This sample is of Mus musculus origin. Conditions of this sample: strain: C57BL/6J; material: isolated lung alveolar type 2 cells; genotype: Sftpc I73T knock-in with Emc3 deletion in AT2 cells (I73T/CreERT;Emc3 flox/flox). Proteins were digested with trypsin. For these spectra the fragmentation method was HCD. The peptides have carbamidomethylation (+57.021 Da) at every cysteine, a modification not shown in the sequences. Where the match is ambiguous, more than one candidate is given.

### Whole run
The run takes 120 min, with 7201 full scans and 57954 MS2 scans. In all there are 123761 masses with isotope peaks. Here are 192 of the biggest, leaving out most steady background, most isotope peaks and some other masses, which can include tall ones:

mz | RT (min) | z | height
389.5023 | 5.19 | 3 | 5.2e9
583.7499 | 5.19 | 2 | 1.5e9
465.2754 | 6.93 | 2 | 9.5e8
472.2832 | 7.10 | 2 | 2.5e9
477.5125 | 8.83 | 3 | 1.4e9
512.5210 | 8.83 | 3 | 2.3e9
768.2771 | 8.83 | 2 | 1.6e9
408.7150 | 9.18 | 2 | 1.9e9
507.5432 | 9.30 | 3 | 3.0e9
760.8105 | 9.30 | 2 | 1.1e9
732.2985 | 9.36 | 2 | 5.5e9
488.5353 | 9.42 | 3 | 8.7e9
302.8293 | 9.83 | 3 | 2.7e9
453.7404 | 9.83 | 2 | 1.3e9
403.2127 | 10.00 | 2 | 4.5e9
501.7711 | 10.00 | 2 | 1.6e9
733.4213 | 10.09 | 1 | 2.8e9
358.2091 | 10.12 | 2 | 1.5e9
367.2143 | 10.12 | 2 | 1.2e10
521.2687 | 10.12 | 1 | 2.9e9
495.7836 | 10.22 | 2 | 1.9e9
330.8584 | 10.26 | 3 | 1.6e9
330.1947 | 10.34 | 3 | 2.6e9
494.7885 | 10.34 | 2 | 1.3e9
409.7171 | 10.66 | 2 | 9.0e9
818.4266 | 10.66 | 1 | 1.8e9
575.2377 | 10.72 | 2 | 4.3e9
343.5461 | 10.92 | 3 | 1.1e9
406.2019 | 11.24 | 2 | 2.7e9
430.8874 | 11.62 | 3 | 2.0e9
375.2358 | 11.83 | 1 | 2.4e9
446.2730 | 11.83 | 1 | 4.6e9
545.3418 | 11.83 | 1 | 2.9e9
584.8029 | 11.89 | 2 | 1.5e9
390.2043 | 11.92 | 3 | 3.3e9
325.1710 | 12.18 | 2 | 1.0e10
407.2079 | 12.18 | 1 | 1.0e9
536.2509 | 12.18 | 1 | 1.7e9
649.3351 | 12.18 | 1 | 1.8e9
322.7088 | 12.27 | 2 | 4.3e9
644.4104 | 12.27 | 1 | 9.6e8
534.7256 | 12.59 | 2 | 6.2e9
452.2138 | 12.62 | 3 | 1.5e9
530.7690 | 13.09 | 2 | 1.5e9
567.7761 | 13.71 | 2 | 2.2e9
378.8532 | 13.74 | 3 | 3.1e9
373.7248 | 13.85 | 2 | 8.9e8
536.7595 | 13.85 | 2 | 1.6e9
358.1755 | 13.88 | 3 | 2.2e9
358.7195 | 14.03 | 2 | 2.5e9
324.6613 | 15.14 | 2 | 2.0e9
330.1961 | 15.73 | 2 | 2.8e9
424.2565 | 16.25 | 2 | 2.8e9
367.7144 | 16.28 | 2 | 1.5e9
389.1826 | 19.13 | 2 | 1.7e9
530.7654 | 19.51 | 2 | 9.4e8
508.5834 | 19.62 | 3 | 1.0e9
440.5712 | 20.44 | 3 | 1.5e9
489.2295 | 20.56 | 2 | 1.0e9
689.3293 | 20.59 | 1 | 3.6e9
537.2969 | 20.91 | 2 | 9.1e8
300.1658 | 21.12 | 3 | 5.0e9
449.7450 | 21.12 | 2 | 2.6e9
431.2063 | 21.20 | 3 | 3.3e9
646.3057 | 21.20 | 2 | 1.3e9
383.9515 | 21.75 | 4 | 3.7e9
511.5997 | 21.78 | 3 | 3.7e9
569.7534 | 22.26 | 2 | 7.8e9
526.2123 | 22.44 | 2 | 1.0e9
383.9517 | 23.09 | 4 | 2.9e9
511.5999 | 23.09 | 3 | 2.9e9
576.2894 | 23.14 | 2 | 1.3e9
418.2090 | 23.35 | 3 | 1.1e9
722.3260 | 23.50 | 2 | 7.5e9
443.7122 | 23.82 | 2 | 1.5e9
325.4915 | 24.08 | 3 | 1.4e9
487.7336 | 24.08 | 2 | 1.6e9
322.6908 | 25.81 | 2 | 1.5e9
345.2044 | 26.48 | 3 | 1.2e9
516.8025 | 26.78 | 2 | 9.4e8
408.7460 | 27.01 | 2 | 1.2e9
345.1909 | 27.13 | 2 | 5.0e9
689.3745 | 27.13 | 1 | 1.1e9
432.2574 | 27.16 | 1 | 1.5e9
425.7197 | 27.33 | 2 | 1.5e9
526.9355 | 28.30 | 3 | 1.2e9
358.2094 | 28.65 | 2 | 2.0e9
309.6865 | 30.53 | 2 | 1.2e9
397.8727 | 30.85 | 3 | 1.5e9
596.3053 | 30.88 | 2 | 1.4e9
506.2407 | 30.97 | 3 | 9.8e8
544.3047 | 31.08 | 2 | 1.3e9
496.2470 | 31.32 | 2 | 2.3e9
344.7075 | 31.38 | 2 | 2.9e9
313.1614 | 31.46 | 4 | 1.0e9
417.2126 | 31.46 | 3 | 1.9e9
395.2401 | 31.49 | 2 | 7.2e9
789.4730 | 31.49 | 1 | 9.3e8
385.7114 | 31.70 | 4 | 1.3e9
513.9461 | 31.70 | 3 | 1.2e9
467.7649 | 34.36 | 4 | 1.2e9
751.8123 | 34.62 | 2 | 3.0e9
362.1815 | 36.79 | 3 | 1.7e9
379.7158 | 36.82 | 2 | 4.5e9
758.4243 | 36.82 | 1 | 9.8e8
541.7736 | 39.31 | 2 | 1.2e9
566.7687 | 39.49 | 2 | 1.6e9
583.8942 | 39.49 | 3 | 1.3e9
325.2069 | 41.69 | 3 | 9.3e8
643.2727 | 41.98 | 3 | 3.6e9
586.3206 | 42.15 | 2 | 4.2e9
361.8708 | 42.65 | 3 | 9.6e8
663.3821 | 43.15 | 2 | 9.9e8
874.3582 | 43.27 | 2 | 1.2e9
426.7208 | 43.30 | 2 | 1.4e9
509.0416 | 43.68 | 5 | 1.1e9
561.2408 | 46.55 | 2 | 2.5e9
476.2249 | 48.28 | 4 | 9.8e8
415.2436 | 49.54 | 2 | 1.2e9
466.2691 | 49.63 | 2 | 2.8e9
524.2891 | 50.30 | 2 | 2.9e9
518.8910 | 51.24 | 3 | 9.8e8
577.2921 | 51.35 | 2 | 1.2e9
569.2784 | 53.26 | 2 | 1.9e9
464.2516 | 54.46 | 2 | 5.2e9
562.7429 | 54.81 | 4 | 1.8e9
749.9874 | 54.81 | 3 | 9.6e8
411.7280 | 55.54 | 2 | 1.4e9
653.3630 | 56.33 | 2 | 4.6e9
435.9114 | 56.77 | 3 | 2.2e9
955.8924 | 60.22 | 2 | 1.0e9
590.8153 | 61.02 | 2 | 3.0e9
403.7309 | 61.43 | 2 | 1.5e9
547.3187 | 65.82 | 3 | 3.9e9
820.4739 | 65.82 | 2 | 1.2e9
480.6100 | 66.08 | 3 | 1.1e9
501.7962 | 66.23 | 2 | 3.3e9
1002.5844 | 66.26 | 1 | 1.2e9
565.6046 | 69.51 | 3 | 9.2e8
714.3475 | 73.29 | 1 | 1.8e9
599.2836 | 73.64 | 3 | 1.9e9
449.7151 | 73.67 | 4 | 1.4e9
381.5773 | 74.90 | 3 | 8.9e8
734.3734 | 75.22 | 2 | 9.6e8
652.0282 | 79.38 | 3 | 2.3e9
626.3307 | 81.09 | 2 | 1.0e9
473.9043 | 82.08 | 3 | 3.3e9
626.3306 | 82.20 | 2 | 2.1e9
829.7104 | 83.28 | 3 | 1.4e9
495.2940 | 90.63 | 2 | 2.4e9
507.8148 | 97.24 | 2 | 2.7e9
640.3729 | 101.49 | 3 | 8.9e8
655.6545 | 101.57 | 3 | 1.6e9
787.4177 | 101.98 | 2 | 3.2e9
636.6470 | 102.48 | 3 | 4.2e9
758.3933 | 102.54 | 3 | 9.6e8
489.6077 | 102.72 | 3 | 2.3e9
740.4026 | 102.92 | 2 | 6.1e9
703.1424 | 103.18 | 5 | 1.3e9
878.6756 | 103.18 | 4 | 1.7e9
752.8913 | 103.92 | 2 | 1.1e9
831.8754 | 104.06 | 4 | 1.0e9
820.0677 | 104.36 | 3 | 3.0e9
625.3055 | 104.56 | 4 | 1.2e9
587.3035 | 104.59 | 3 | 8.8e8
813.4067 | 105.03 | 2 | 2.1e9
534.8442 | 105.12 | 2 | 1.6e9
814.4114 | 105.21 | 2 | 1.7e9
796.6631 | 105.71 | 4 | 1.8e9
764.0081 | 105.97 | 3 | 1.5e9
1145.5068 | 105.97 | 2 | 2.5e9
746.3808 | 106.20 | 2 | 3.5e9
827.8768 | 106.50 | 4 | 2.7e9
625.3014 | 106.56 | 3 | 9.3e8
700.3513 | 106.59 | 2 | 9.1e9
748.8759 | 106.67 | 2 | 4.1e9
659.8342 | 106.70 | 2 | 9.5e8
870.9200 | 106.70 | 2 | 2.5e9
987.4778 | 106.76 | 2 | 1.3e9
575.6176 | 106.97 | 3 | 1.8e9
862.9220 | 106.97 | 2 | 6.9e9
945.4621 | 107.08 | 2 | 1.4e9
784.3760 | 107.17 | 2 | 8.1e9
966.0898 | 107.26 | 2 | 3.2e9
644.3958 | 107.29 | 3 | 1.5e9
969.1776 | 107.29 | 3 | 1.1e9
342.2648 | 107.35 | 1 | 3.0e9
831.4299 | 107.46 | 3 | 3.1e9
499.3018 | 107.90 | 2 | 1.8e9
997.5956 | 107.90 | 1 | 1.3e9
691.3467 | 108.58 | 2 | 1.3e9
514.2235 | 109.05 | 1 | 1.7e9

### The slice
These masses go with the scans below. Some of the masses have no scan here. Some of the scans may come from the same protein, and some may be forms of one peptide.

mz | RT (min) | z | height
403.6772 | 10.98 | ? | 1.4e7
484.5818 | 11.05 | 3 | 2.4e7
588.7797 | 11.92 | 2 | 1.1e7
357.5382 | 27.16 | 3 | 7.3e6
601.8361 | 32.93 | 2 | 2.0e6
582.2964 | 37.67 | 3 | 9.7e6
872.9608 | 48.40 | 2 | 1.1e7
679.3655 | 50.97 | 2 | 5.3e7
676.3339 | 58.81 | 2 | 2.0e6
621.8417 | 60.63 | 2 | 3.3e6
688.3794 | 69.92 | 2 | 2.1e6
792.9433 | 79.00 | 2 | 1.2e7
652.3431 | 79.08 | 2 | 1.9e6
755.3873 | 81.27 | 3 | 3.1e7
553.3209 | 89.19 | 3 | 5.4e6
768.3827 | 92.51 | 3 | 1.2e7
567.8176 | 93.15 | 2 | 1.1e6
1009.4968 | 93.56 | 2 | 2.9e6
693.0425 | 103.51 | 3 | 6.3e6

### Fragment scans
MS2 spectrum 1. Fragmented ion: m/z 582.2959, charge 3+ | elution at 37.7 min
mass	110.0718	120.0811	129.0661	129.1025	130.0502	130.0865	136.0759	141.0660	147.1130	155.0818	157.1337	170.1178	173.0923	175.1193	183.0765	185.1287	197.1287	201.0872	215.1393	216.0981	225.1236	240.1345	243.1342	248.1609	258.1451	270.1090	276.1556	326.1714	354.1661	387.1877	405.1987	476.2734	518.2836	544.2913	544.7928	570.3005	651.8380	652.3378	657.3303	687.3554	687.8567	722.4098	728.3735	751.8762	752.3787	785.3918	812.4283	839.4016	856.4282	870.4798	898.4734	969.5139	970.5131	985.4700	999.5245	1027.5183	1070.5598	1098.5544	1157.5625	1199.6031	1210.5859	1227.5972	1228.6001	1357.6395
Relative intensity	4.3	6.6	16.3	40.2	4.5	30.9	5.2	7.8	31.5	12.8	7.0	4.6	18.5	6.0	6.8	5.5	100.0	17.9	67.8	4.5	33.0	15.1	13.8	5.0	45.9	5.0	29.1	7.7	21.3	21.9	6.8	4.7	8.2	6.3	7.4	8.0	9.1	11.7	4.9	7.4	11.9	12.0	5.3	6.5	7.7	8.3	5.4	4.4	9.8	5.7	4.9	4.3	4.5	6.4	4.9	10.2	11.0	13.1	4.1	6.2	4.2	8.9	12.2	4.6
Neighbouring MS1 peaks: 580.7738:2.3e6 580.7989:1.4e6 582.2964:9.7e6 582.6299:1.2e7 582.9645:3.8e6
Candidate: ELEASQGRVEQLEEK
Estimated probability: 99%
Fragment matches:
215.1393,a2
258.1451,y2-18
129.1025,y1-18
225.1236,b2-18
147.1130,y1
130.0865,y1-17
276.1556,y2
387.1877,y3-18
354.1661,b3-18
173.0923,int. EA-28
201.0872,int. EA
243.1342,b2
1228.6001,b11 isotope
687.8567,y12^2 isotope
652.3378,y11^2 isotope
651.8380,y11^2
1227.5972,b11
518.2836,y4
752.3787,y13^2 isotope
544.7928,y9^2 isotope
687.3554,y12^2
183.0765,int. EA-18
405.1987,y3
751.8762,y13^2
544.2913,y9^2
1199.6031,a11
216.0981,int. SQ

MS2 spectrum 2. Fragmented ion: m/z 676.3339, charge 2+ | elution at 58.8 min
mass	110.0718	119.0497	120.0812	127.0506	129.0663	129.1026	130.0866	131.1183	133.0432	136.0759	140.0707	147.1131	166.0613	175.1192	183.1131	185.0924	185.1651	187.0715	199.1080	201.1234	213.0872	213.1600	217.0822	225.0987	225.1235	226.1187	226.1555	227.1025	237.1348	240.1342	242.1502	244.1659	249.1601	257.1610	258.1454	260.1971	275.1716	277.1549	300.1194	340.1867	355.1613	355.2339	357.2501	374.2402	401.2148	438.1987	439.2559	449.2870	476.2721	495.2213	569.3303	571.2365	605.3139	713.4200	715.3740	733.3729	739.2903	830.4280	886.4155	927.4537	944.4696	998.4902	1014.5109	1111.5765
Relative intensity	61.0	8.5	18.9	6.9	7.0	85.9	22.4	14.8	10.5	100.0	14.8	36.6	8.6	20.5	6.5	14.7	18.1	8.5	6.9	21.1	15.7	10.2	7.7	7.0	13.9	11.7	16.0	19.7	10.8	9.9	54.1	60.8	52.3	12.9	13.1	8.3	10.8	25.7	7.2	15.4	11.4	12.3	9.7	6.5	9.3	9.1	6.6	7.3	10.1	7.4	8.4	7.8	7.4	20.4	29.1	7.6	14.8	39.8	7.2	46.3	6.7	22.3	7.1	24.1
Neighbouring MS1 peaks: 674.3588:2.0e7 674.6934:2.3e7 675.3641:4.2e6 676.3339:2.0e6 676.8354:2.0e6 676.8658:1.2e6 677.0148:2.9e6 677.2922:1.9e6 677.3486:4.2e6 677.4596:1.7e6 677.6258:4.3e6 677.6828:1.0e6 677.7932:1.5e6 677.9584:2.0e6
Candidate: LYMNPGAESELK
Estimated probability: 99%
Fragment matches:
136.0759,immonium Y
129.1026,y1-18
249.1601,a2
830.4280,y8
147.1131,y1
277.1549,b2
130.0866,y1-17
226.1187,int. PGA
355.1613,int. PGAE
476.2721,y4
260.1971,y2
571.2365,int. PGAESE
733.3729,y7
605.3139,y5
944.4696,y9
Likely also present: IQIAPDSGGLPER [z=2] - y1 175.1192, b2 242.1502, b3 355.2339, y3 401.2148, y7 715.3740, y9 927.4537, y10 998.4902, y11 1111.5765

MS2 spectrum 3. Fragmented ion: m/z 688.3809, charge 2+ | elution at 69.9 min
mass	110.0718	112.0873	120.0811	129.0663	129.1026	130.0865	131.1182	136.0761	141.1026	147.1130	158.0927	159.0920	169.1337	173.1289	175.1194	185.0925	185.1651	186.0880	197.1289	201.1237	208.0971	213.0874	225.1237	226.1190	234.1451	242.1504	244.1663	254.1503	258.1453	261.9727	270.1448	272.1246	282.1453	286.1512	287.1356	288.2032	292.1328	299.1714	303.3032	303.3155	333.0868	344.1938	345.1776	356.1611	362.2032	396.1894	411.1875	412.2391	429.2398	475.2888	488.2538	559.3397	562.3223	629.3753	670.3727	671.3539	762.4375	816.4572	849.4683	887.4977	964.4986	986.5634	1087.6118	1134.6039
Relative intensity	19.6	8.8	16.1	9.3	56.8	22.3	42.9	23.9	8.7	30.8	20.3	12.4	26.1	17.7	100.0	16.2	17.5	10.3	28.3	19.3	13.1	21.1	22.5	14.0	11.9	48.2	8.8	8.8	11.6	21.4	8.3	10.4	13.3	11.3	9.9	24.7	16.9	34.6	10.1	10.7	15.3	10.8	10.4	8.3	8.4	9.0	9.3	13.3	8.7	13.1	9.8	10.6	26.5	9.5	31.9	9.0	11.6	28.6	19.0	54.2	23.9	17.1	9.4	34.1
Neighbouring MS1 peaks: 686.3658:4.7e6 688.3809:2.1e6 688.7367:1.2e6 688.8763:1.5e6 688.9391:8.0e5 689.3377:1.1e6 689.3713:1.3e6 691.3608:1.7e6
Candidate: IQGLDSSLSLQSK
Estimated probability: 99%
Fragment matches:
129.1026,y1-18
242.1504,b2
299.1714,b3
1134.6039,y11
147.1130,y1
562.3223,y5
964.4986,y9
225.1237,b2-17
130.0865,y1-17
849.4683,y8
282.1453,b3-17
475.2888,y4
234.1451,y2
762.4375,y7
344.1938,y3-18
345.1776,y3-17
362.2032,y3

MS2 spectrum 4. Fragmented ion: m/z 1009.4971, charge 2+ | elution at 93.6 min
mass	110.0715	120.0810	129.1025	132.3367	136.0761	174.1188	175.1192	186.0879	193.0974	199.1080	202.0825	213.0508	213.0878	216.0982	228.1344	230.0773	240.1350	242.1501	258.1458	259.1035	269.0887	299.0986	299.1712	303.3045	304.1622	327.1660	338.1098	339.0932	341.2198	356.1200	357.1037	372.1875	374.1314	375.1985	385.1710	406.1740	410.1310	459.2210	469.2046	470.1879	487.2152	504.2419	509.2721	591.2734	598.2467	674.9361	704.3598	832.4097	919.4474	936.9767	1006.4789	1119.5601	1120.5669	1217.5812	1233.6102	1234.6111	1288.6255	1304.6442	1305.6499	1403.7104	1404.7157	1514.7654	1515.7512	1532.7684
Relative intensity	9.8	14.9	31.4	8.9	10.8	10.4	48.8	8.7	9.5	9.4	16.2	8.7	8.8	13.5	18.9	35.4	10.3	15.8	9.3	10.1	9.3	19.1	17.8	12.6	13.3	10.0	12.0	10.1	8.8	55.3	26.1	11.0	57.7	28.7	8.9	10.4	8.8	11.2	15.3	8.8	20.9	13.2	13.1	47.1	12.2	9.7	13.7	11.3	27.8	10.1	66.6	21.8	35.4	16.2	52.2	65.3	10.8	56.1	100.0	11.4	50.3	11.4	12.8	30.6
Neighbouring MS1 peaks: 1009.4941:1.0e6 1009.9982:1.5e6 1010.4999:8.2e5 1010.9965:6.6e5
Candidate: DNSGIQVANLSSQLSEAER
Estimated probability: 99%
Fragment matches:
1006.4789,y9
1234.6111,y11 isotope
374.1314,b4
1304.6442,y12
356.1200,b4-18
1233.6102,y11
175.1192,y1
591.2734,y5
230.0773,b2
375.1985,y3
919.4474,y8
357.1037,b4-17
1119.5601,y10
487.2152,b5
299.0986,b3-18
228.1344,int. QV
299.1712,int. GIQ
202.0825,a2
242.1501,int. IQ
469.2046,b5-18
704.3598,y6
216.0982,int. SQ
304.1622,y2
504.2419,y4
598.2467,b6-17
1403.7104,y13
832.4097,y7
459.2210,a5
372.1875,int. NSGI
240.1350,int. SGI-18
259.1035,int. NSG
258.1458,int. SGI
341.2198,int. IQV
470.1879,b5-17
186.0879,int. AN
213.0508,b2-17

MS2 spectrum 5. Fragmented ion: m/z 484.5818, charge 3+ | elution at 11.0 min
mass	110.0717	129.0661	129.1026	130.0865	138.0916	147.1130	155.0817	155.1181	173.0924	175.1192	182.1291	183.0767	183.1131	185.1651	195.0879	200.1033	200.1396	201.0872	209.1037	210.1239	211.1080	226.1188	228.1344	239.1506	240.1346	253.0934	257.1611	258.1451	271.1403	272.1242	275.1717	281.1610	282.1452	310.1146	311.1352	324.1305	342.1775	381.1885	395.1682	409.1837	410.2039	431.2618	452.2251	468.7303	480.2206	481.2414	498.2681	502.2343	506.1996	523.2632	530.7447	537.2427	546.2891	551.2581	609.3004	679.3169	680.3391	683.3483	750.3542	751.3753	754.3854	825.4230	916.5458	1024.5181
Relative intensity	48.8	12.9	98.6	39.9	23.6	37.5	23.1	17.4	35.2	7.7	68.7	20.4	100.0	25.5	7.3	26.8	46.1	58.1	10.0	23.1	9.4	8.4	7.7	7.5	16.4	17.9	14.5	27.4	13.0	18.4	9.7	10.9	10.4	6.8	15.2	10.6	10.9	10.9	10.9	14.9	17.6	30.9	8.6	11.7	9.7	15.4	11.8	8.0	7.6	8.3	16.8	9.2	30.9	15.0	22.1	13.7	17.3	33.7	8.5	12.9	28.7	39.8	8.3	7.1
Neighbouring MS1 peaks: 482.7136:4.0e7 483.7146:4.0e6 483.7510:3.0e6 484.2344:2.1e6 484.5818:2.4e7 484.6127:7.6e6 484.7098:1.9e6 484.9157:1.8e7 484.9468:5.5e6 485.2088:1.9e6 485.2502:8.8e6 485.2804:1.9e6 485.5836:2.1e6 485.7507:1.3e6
Candidate: QVAEAQAAHDGVQK
Estimated probability: 99%
Fragment matches:
129.1026,y1-18
201.0872,int. AE
110.0717,immonium H
200.1396,a2
130.0865,y1-17
825.4230,y8
147.1130,y1
173.0924,int. AE-28
683.3483,y6
546.2891,y5
431.2618,y4
754.3854,y7
258.1451,y2-17
200.1033,int. AQ
138.0916,y2^2
210.1239,b2-18
609.3004,b6-18
183.0767,int. AE-18
272.1242,int. AEA
253.0934,int. HD
410.2039,b4-18
680.3391,b7-18
530.7447,b11-18^2
481.2414,b5-18
409.1837,int. HDGV
257.1611,y2-18
271.1403,int. AQA
751.3753,b8-18
468.7303,y9-17^2
281.1610,b3-18
342.1775,y6^2
395.1682,int. AAHD
324.1305,int. AHD
282.1452,b3-17
209.1037,int. AH
275.1717,y2
211.1080,b2-17
502.2343,b10-18^2
228.1344,b2
1024.5181,y10
310.1146,int. HDG

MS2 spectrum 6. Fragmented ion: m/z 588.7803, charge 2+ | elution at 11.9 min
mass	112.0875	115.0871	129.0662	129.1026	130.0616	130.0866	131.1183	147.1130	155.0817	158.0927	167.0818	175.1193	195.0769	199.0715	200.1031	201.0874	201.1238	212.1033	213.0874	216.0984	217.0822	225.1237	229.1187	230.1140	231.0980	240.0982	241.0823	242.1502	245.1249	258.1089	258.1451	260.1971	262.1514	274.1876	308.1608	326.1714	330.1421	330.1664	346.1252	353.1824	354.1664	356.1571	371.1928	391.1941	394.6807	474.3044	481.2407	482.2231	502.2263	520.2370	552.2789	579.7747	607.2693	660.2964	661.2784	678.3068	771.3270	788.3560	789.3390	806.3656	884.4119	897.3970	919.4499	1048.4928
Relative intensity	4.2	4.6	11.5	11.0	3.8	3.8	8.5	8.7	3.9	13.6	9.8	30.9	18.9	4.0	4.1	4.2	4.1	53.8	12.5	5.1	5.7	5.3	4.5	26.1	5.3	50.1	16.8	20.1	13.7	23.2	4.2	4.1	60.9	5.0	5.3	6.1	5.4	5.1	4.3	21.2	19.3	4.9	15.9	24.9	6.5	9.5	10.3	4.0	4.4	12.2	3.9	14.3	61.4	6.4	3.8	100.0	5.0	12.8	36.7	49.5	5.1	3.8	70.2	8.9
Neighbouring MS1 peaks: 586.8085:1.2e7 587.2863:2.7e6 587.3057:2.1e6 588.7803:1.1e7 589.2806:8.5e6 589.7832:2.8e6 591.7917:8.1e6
Candidate: QELQASEESR
Estimated probability: 99%
Fragment matches:
678.3068,y6
919.4499,y8
607.2693,y5
262.1514,y2
240.0982,b2-18
806.3656,y7
789.3390,y7-17
175.1193,y1
230.1140,a2
391.1941,y3
258.1089,b2
353.1824,b3-18
242.1502,int. LQ
354.1664,b3-17
241.0823,b2-17
371.1928,b3
579.7747,parent-18^2
245.1249,y2-17
158.0927,y1-17
788.3560,y7-18
520.2370,y4
481.2407,b4-18
1048.4928,y9
394.6807,y7-18^2
660.2964,y6-18
217.0822,int. SE
502.2263,y4-18
346.1252,int. SEE
112.0875,immonium R-17
200.1031,int. QA
199.0715,int. SE-18
482.2231,b4-17
552.2789,b5-18
897.3970,b8-18
661.2784,y6-17

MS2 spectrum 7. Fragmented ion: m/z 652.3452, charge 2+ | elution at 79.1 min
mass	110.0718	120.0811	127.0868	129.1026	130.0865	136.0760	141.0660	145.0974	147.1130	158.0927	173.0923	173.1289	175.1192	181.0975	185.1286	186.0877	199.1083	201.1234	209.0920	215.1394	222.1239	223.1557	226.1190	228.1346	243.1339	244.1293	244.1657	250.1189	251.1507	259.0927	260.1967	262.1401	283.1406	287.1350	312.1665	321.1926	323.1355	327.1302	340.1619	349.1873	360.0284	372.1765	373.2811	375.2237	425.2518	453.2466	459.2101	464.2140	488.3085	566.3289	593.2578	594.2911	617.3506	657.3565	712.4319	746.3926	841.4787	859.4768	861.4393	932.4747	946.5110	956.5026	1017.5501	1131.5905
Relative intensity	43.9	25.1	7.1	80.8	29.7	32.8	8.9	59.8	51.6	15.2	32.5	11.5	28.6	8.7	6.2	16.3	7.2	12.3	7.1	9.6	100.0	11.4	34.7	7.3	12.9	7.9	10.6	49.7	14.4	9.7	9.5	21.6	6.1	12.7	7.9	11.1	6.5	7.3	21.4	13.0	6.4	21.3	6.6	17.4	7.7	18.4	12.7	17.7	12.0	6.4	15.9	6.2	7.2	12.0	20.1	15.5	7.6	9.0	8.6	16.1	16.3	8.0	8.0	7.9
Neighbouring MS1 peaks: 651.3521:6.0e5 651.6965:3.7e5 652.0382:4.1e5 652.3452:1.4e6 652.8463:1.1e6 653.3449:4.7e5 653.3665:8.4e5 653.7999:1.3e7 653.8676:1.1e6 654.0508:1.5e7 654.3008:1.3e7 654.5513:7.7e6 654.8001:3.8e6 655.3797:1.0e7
Candidate: TANASLEEIIDK
Estimated probability: 99%
Fragment matches:
129.1026,y1-18
145.0974,a2
147.1130,y1
173.0923,b2
130.0865,y1-17
262.1401,y2
340.1619,b4-18
372.1765,int. LEE
375.2237,y3
946.5110,y8
746.3926,y6
459.2101,int. SLEE
287.1350,b3
488.3085,y4
859.4768,y7
1017.5501,y9
244.1293,y2-18
1131.5905,y10
617.3506,y5

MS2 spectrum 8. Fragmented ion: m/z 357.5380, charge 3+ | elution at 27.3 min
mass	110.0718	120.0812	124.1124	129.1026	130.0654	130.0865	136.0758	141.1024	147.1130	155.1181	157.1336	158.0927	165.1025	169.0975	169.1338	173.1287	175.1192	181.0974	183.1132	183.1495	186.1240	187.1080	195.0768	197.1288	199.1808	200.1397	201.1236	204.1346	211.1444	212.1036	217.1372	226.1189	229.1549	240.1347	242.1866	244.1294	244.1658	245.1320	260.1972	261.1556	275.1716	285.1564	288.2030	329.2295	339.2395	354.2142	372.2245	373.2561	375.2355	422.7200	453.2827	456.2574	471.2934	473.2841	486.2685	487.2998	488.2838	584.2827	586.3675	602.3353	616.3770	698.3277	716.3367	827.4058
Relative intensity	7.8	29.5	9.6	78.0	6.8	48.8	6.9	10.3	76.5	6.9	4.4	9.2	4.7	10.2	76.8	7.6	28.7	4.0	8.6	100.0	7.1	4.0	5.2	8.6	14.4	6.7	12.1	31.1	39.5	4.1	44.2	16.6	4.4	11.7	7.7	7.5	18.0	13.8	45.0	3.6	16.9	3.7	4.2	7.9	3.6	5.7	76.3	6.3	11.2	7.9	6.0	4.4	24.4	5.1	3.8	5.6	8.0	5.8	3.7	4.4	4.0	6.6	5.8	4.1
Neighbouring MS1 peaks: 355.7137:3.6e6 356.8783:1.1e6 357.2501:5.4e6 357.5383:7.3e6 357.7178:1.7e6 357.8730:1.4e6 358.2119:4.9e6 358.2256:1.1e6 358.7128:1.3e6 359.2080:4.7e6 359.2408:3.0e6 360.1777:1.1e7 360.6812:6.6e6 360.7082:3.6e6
Candidate: no reliable match

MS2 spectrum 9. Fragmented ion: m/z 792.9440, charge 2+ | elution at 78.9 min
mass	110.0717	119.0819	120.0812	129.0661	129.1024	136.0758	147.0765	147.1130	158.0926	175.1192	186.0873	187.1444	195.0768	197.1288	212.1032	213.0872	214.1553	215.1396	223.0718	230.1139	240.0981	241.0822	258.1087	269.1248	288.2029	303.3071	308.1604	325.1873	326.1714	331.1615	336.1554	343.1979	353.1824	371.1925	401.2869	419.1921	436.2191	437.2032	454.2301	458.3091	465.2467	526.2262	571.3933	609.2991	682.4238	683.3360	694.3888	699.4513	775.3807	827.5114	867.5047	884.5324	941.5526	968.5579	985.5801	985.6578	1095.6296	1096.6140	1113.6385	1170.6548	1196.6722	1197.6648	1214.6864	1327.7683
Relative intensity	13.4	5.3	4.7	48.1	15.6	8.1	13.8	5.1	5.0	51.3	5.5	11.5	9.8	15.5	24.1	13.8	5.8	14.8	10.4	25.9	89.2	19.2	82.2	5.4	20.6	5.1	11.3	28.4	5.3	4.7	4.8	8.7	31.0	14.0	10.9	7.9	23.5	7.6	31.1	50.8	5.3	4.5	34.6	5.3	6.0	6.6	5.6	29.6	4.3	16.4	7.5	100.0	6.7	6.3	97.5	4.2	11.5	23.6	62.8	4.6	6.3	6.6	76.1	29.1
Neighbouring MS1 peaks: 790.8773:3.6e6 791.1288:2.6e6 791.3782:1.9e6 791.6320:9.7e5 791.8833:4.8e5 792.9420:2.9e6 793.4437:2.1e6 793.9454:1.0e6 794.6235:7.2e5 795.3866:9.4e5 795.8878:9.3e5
Candidate: EQLTQTGQQLGLIR
Estimated probability: 99%
Fragment matches:
884.5324,y8
985.5801,y9
240.0981,b2-18
258.1087,b2
1214.6864,y11
1113.6385,y10
175.1192,y1
458.3091,y4
571.3933,y5
454.2301,b4-18
353.1824,b3-18
699.4513,y6
1327.7683,y12
230.1139,a2
1096.6140,y10-17
288.2029,y2
241.0822,b2-17
827.5114,y7
197.1288,int. LT-18
215.1396,int. LT
371.1925,b3
187.1444,int. LT-28
1095.6296,y10-18
401.2869,y3
343.1979,a3
867.5047,y8-17
1197.6648,y11-17
683.3360,b6-18
1196.6722,y11-18
968.5579,y9-17
682.4238,y6-17
186.0873,int. GQ
158.0926,y1-17
331.1615,int. TQT

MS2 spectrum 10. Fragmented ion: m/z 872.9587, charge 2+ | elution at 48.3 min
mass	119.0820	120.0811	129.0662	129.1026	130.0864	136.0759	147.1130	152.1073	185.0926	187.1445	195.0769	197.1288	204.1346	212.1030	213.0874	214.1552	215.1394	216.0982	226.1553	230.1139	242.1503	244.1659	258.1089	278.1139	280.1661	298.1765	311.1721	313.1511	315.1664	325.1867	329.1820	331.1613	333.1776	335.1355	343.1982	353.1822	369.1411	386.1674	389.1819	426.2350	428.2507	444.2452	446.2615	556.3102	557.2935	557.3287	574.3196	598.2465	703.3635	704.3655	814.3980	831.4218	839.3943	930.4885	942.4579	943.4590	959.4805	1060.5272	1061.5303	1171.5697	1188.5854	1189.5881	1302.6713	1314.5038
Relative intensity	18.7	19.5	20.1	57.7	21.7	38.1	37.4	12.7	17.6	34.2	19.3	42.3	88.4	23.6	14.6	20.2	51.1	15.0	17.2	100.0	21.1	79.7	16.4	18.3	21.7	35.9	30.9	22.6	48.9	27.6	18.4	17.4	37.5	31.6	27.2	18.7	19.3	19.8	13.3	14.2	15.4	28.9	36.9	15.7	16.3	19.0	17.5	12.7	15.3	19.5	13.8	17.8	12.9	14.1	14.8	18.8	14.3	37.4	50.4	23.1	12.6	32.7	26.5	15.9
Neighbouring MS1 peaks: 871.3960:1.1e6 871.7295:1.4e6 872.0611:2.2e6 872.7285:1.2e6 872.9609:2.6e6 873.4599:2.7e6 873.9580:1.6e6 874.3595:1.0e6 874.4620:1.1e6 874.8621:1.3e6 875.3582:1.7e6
Candidate: LTTQLQTQQEQLEGK
Estimated probability: 99%
Fragment matches:
230.1139,int. TQ
204.1346,y2
129.1026,y1-18
215.1394,b2
315.1664,y3-18
197.1288,b2-18
333.1776,y3
147.1130,y1
1060.5272,y9
446.2615,y4
298.1765,b3-18
187.1445,a2
444.2452,b4
325.1867,int. TQL-18
343.1982,int. TQL
212.1030,int. TQ-18
1171.5697,y10-17
313.1511,int. TTQ-18
130.0864,y1-17
242.1503,int. QL
214.1552,int. QL-28
386.1674,int. QQE
557.3287,b5
831.4218,y7
574.3196,y5
331.1613,int. TTQ
258.1089,int. QE
557.2935,y5-17
556.3102,y5-18
428.2507,y4-18
703.3635,y6
942.4579,y8-17
959.4805,y8
426.2350,b4-18
814.3980,y7-17
1188.5854,y10

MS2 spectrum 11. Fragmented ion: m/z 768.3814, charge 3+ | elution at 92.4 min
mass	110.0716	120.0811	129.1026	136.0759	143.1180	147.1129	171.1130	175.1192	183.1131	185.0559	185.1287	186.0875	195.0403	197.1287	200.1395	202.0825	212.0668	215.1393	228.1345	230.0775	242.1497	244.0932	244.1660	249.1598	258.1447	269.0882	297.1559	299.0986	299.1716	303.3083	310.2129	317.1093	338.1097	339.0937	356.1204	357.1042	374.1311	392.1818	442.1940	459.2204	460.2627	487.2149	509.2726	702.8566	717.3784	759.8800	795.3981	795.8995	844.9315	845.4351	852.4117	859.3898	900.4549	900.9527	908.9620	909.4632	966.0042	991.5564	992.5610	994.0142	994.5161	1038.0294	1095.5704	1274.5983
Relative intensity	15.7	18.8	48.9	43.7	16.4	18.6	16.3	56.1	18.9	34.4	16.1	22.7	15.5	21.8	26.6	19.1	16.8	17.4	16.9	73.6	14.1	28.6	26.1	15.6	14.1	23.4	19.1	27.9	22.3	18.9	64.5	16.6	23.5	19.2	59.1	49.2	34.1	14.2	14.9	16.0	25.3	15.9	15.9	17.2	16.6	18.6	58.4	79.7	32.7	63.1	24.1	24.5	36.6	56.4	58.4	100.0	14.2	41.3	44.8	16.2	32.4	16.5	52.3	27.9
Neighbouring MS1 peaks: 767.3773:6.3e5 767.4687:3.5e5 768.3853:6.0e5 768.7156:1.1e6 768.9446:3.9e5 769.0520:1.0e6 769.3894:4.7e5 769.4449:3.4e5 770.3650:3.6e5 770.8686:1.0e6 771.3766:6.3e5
Relative to scan 4, this peptide measures about 285.14 Da heavier. Recurring here: scan 4's b2, b4, b5 and y1.
Candidate: DNSGIQVANLSSQLSEAERER
Estimated probability: 99%
Fragment matches:
909.4632,y16^2 isotope
795.8995,y14^2 isotope
230.0775,b2
845.4351,y15^2 isotope
356.1204,b4-18
795.3981,y14^2
908.9620,y16^2
900.9527,y16-17^2 isotope
175.1192,y1
357.1042,b4-17
900.4549,y16-17^2
374.1311,b4
844.9315,y15^2
994.5161,y18^2 isotope
299.0986,b3-18
1274.5983,y11-17
460.2627,y3
859.3898,y7-17
299.1716,int. GIQ
202.0825,a2
759.8800,y13^2
702.8566,y12^2
212.0668,b2-18
317.1093,b3
994.0142,y18^2
459.2204,a5
487.2149,b5
258.1447,int. SGI

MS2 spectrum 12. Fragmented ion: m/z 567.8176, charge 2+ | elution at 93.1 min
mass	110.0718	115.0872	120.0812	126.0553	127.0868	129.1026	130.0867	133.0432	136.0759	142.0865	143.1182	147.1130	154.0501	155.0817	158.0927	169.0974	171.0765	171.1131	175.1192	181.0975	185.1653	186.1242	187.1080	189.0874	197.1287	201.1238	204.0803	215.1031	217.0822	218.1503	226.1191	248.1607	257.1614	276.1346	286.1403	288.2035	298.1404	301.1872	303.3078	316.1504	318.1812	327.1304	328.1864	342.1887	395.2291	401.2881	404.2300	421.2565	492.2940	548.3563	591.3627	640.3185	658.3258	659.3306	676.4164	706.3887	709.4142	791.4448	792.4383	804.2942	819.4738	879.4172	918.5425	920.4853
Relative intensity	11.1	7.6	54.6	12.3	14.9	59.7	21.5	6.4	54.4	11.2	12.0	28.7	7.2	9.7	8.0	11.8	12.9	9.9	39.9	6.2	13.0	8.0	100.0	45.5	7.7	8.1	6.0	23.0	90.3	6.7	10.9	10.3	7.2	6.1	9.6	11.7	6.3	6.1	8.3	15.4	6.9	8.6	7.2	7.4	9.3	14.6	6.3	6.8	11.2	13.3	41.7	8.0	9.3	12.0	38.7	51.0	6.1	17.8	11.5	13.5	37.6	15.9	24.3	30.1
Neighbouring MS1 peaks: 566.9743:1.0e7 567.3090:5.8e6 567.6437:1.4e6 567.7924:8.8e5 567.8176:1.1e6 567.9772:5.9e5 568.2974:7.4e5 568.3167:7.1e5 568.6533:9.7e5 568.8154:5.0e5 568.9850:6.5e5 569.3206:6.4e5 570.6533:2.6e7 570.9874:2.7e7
Candidate: SEVIDVAFVR
Estimated probability: 90%
Fragment matches:
217.0822,b2
120.0812,immonium F
706.3887,y6
189.0874,a2
591.3627,y5
175.1192,y1
819.4738,y7
918.5425,y8
316.1504,b3
492.2940,y4
286.1403,int. DVA
158.0927,y1-17
328.1864,int. VID
257.1614,y2-17
318.1812,int. VAF
421.2565,y3
298.1404,b3-18
404.2300,y3-17

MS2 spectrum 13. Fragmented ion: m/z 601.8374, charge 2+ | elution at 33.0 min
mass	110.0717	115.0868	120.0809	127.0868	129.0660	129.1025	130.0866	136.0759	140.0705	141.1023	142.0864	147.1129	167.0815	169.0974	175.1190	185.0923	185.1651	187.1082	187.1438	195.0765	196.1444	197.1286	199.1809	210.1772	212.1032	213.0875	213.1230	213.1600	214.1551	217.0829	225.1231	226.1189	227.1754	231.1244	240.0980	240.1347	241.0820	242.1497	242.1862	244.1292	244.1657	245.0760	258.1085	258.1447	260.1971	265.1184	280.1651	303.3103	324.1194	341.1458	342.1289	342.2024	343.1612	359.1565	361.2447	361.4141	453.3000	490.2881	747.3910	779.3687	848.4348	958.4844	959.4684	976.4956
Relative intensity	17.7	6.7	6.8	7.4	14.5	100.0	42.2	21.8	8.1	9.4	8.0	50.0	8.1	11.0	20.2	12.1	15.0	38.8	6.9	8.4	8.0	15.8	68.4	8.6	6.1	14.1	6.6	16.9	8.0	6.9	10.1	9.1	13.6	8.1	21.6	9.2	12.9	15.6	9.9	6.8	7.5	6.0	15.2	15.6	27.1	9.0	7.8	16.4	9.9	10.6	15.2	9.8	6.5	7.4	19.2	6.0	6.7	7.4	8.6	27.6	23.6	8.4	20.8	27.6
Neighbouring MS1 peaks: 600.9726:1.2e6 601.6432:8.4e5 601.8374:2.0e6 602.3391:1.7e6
Candidate: LIQTEQETLK
Estimated probability: 99%
Fragment matches:
129.1025,y1-18
199.1809,a2
147.1129,y1
130.0866,y1-17
976.4956,y8
260.1971,y2
848.4348,y7
959.4684,y8-17
361.2447,y3
227.1754,b2
341.1458,int. QTE-18
242.1862,y2-18
747.3910,y6
958.4844,y8-18
490.2881,y4
359.1565,int. QTE

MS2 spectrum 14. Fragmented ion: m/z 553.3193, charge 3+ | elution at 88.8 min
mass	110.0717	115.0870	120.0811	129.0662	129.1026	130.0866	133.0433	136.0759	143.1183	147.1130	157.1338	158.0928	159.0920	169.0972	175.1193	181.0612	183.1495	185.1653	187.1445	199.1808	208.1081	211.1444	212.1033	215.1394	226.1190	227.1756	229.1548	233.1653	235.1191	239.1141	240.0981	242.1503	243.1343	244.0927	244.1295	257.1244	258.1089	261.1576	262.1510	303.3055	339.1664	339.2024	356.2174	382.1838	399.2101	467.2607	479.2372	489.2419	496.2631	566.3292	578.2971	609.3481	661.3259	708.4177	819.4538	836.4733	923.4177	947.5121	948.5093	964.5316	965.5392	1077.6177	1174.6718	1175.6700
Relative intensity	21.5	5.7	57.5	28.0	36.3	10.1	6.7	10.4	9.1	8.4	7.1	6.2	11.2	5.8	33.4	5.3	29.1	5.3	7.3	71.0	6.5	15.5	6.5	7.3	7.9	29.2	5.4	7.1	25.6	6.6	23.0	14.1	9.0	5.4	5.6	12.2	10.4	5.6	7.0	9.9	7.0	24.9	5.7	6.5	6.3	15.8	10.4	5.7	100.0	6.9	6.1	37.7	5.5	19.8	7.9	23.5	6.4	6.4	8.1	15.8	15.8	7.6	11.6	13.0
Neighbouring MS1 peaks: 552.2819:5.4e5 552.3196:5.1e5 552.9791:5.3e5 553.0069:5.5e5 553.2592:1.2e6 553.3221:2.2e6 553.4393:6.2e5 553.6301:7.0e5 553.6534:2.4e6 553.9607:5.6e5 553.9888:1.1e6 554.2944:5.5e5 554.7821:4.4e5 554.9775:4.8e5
Candidate: LLEQPLQQVLPHSR
Estimated probability: 99%
Fragment matches:
496.2631,y4
199.1808,a2
609.3481,y5
175.1193,y1
227.1756,b2
183.1495,int. PL-28
235.1191,int. PH
339.2024,int. QPL
836.4733,y7
240.0981,int. EQ-18
110.0717,immonium H
708.4177,y6
467.2607,int. QPLQ
965.5392,y8 isotope
964.5316,y8
211.1444,int. PL
242.1503,int. LQ
1175.6700,y10 isotope
257.1244,int. QQ
1174.6718,y10
258.1089,int. EQ
479.2372,y4-17
243.1343,int. LE
226.1190,int. QP
819.4538,y7-17
1077.6177,y9
215.1394,int. LE-28
262.1510,y2
566.3292,int. PLQQV
382.1838,y3-17
947.5121,y8-17
399.2101,y3
158.0928,y1-17
356.2174,b3

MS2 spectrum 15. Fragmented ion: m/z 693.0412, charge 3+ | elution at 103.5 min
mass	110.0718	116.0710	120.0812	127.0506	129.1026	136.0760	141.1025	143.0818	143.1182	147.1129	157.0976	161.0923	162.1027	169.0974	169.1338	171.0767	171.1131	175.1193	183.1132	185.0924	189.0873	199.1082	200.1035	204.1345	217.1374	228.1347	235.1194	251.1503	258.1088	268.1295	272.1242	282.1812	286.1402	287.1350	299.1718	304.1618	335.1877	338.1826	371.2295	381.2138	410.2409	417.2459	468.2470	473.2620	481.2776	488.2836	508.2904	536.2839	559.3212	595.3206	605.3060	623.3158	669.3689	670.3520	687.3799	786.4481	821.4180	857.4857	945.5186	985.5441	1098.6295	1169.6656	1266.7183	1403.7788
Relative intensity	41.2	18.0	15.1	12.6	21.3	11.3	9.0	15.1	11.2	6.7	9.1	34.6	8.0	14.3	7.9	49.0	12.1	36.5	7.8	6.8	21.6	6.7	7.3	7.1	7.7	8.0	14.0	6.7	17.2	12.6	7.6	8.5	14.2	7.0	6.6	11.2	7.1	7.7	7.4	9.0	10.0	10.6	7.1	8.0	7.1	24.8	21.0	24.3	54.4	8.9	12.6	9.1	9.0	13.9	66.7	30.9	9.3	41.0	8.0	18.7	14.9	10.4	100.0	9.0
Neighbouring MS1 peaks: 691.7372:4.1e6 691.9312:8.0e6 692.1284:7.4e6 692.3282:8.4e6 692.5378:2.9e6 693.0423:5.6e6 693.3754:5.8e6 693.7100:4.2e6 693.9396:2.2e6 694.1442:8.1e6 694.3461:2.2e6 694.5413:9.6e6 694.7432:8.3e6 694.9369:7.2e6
Candidate: TSSPTSLHPALQAVQAAIER
Estimated probability: 99%
Fragment matches:
1266.7183,y12
687.3799,y6
559.3212,y5
171.0767,b2-18
110.0718,immonium H
857.4857,y8
175.1193,y1
161.0923,a2
786.4481,y7
488.2836,y4
536.2839,int. PTSLH
189.0873,b2
985.5441,y9
258.1088,b3-18
143.0818,int. AA
1098.6295,y10
169.0974,int. PA
286.1402,int. SPT
235.1194,int. HP
670.3520,y6-17
268.1295,int. SPT-18
171.1131,int. AV
143.1182,int. AV-28
304.1618,y2
417.2459,y3
1169.6656,y11
410.2409,int. PALQ
157.0976,int. SP-28
141.1025,int. PA-28
669.3689,y6-18
1403.7788,y13
282.1812,int. PAL
228.1347,int. VQ
338.1826,int. SLH
272.1242,int. SSP
200.1035,int. QA
335.1877,y6-18^2
481.2776,int. PALQA
287.1350,y2-17
185.0924,int. SP
251.1503,int. LH
199.1082,int. PT
299.1718,int. QAV

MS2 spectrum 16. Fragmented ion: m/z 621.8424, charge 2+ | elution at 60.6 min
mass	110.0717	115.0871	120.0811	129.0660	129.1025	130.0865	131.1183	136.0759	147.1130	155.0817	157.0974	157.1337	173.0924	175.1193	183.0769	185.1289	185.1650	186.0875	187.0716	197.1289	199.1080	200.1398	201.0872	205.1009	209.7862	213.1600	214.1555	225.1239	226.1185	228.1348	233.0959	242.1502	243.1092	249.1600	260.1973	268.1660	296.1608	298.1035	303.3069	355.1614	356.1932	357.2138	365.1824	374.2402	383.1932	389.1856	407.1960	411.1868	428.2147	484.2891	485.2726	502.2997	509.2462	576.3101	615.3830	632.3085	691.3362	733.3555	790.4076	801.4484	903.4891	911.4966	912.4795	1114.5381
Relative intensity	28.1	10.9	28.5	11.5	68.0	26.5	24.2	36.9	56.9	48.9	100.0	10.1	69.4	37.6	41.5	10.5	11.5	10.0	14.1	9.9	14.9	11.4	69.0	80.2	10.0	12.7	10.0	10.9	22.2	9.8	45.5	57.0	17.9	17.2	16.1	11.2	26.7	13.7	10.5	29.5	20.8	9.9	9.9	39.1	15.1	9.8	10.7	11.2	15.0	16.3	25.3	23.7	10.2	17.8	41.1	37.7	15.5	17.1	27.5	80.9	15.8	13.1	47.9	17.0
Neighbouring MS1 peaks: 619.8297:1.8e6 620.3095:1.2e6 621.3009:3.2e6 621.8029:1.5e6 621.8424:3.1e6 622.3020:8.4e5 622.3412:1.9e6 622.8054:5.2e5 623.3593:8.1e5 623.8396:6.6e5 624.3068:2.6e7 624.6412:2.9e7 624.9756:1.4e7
Candidate: EALQGEIQNLK
Estimated probability: 99%
Fragment matches:
801.4484,y7
173.0924,a2
201.0872,b2
129.1025,y1-18
147.1130,y1
912.4795,y8-17
183.0769,b2-18
615.3830,y5
374.2402,y3
296.1608,b3-18
130.0865,y1-17
485.2726,y4-17
502.2997,y4
356.1932,int. IQN
484.2891,y4-18
260.1973,y2
428.2147,int. LQGE
911.4966,y8-18
357.2138,y3-17
Likely also present: TMLYTPQEMK [z=2] - b2 233.0959, y3 407.1960, b4 509.2462, y5 632.3085, y6 733.3555

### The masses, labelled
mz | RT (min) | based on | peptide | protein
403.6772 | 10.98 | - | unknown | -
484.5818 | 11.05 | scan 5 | QVAEAQAAHDGVQK | Crocc2
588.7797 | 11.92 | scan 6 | QELQASEESR | Crocc2
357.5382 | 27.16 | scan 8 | unknown | -
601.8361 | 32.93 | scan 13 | LIQTEQETLK | Crocc2
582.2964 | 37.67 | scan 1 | ELEASQGRVEQLEEK | Crocc2
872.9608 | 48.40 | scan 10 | LTTQLQTQQEQLEGK | Crocc2
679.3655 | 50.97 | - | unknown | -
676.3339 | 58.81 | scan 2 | LYMNPGAESELK | Vps13c
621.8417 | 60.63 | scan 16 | EALQGEIQNLK | Crocc2
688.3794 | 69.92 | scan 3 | IQGLDSSLSLQSK | Vps13c
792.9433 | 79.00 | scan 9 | EQLTQTGQQLGLIR | Crocc2
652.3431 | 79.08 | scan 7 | TANASLEEIIDK | Vps13c
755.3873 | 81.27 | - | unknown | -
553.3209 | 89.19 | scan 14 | LLEQPLQQVLPHSR | Crocc2
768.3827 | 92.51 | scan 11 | DNSGIQVANLSSQLSEAERER | Crocc2
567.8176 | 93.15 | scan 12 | SEVIDVAFVR | Crocc2
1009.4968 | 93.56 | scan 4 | DNSGIQVANLSSQLSEAER | Crocc2
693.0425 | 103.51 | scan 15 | TSSPTSLHPALQAVQAAIER | Crocc2

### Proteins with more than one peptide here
- Scans 1, 4, 5, 6, 9, 10, 11, 12, 13, 14, 15 and 16: 12 peptides of Ciliary rootlet coiled-coil protein 2 (Crocc2, F6XLV1). These scans cover residues 416-435, 565-579, 690-703, 824-838, 940-950, 1072-1081, 1220-1233, 1386-1395, 1413-1433, 1523-1536 and 1570-1579 of its 1638 residues.
- Scans 2, 3 and 7: 3 peptides of Intermembrane lipid transfer protein VPS13C (Vps13c, Q8BX70). These scans cover residues 305-316, 732-743 and 1107-1119 of its 3748 residues.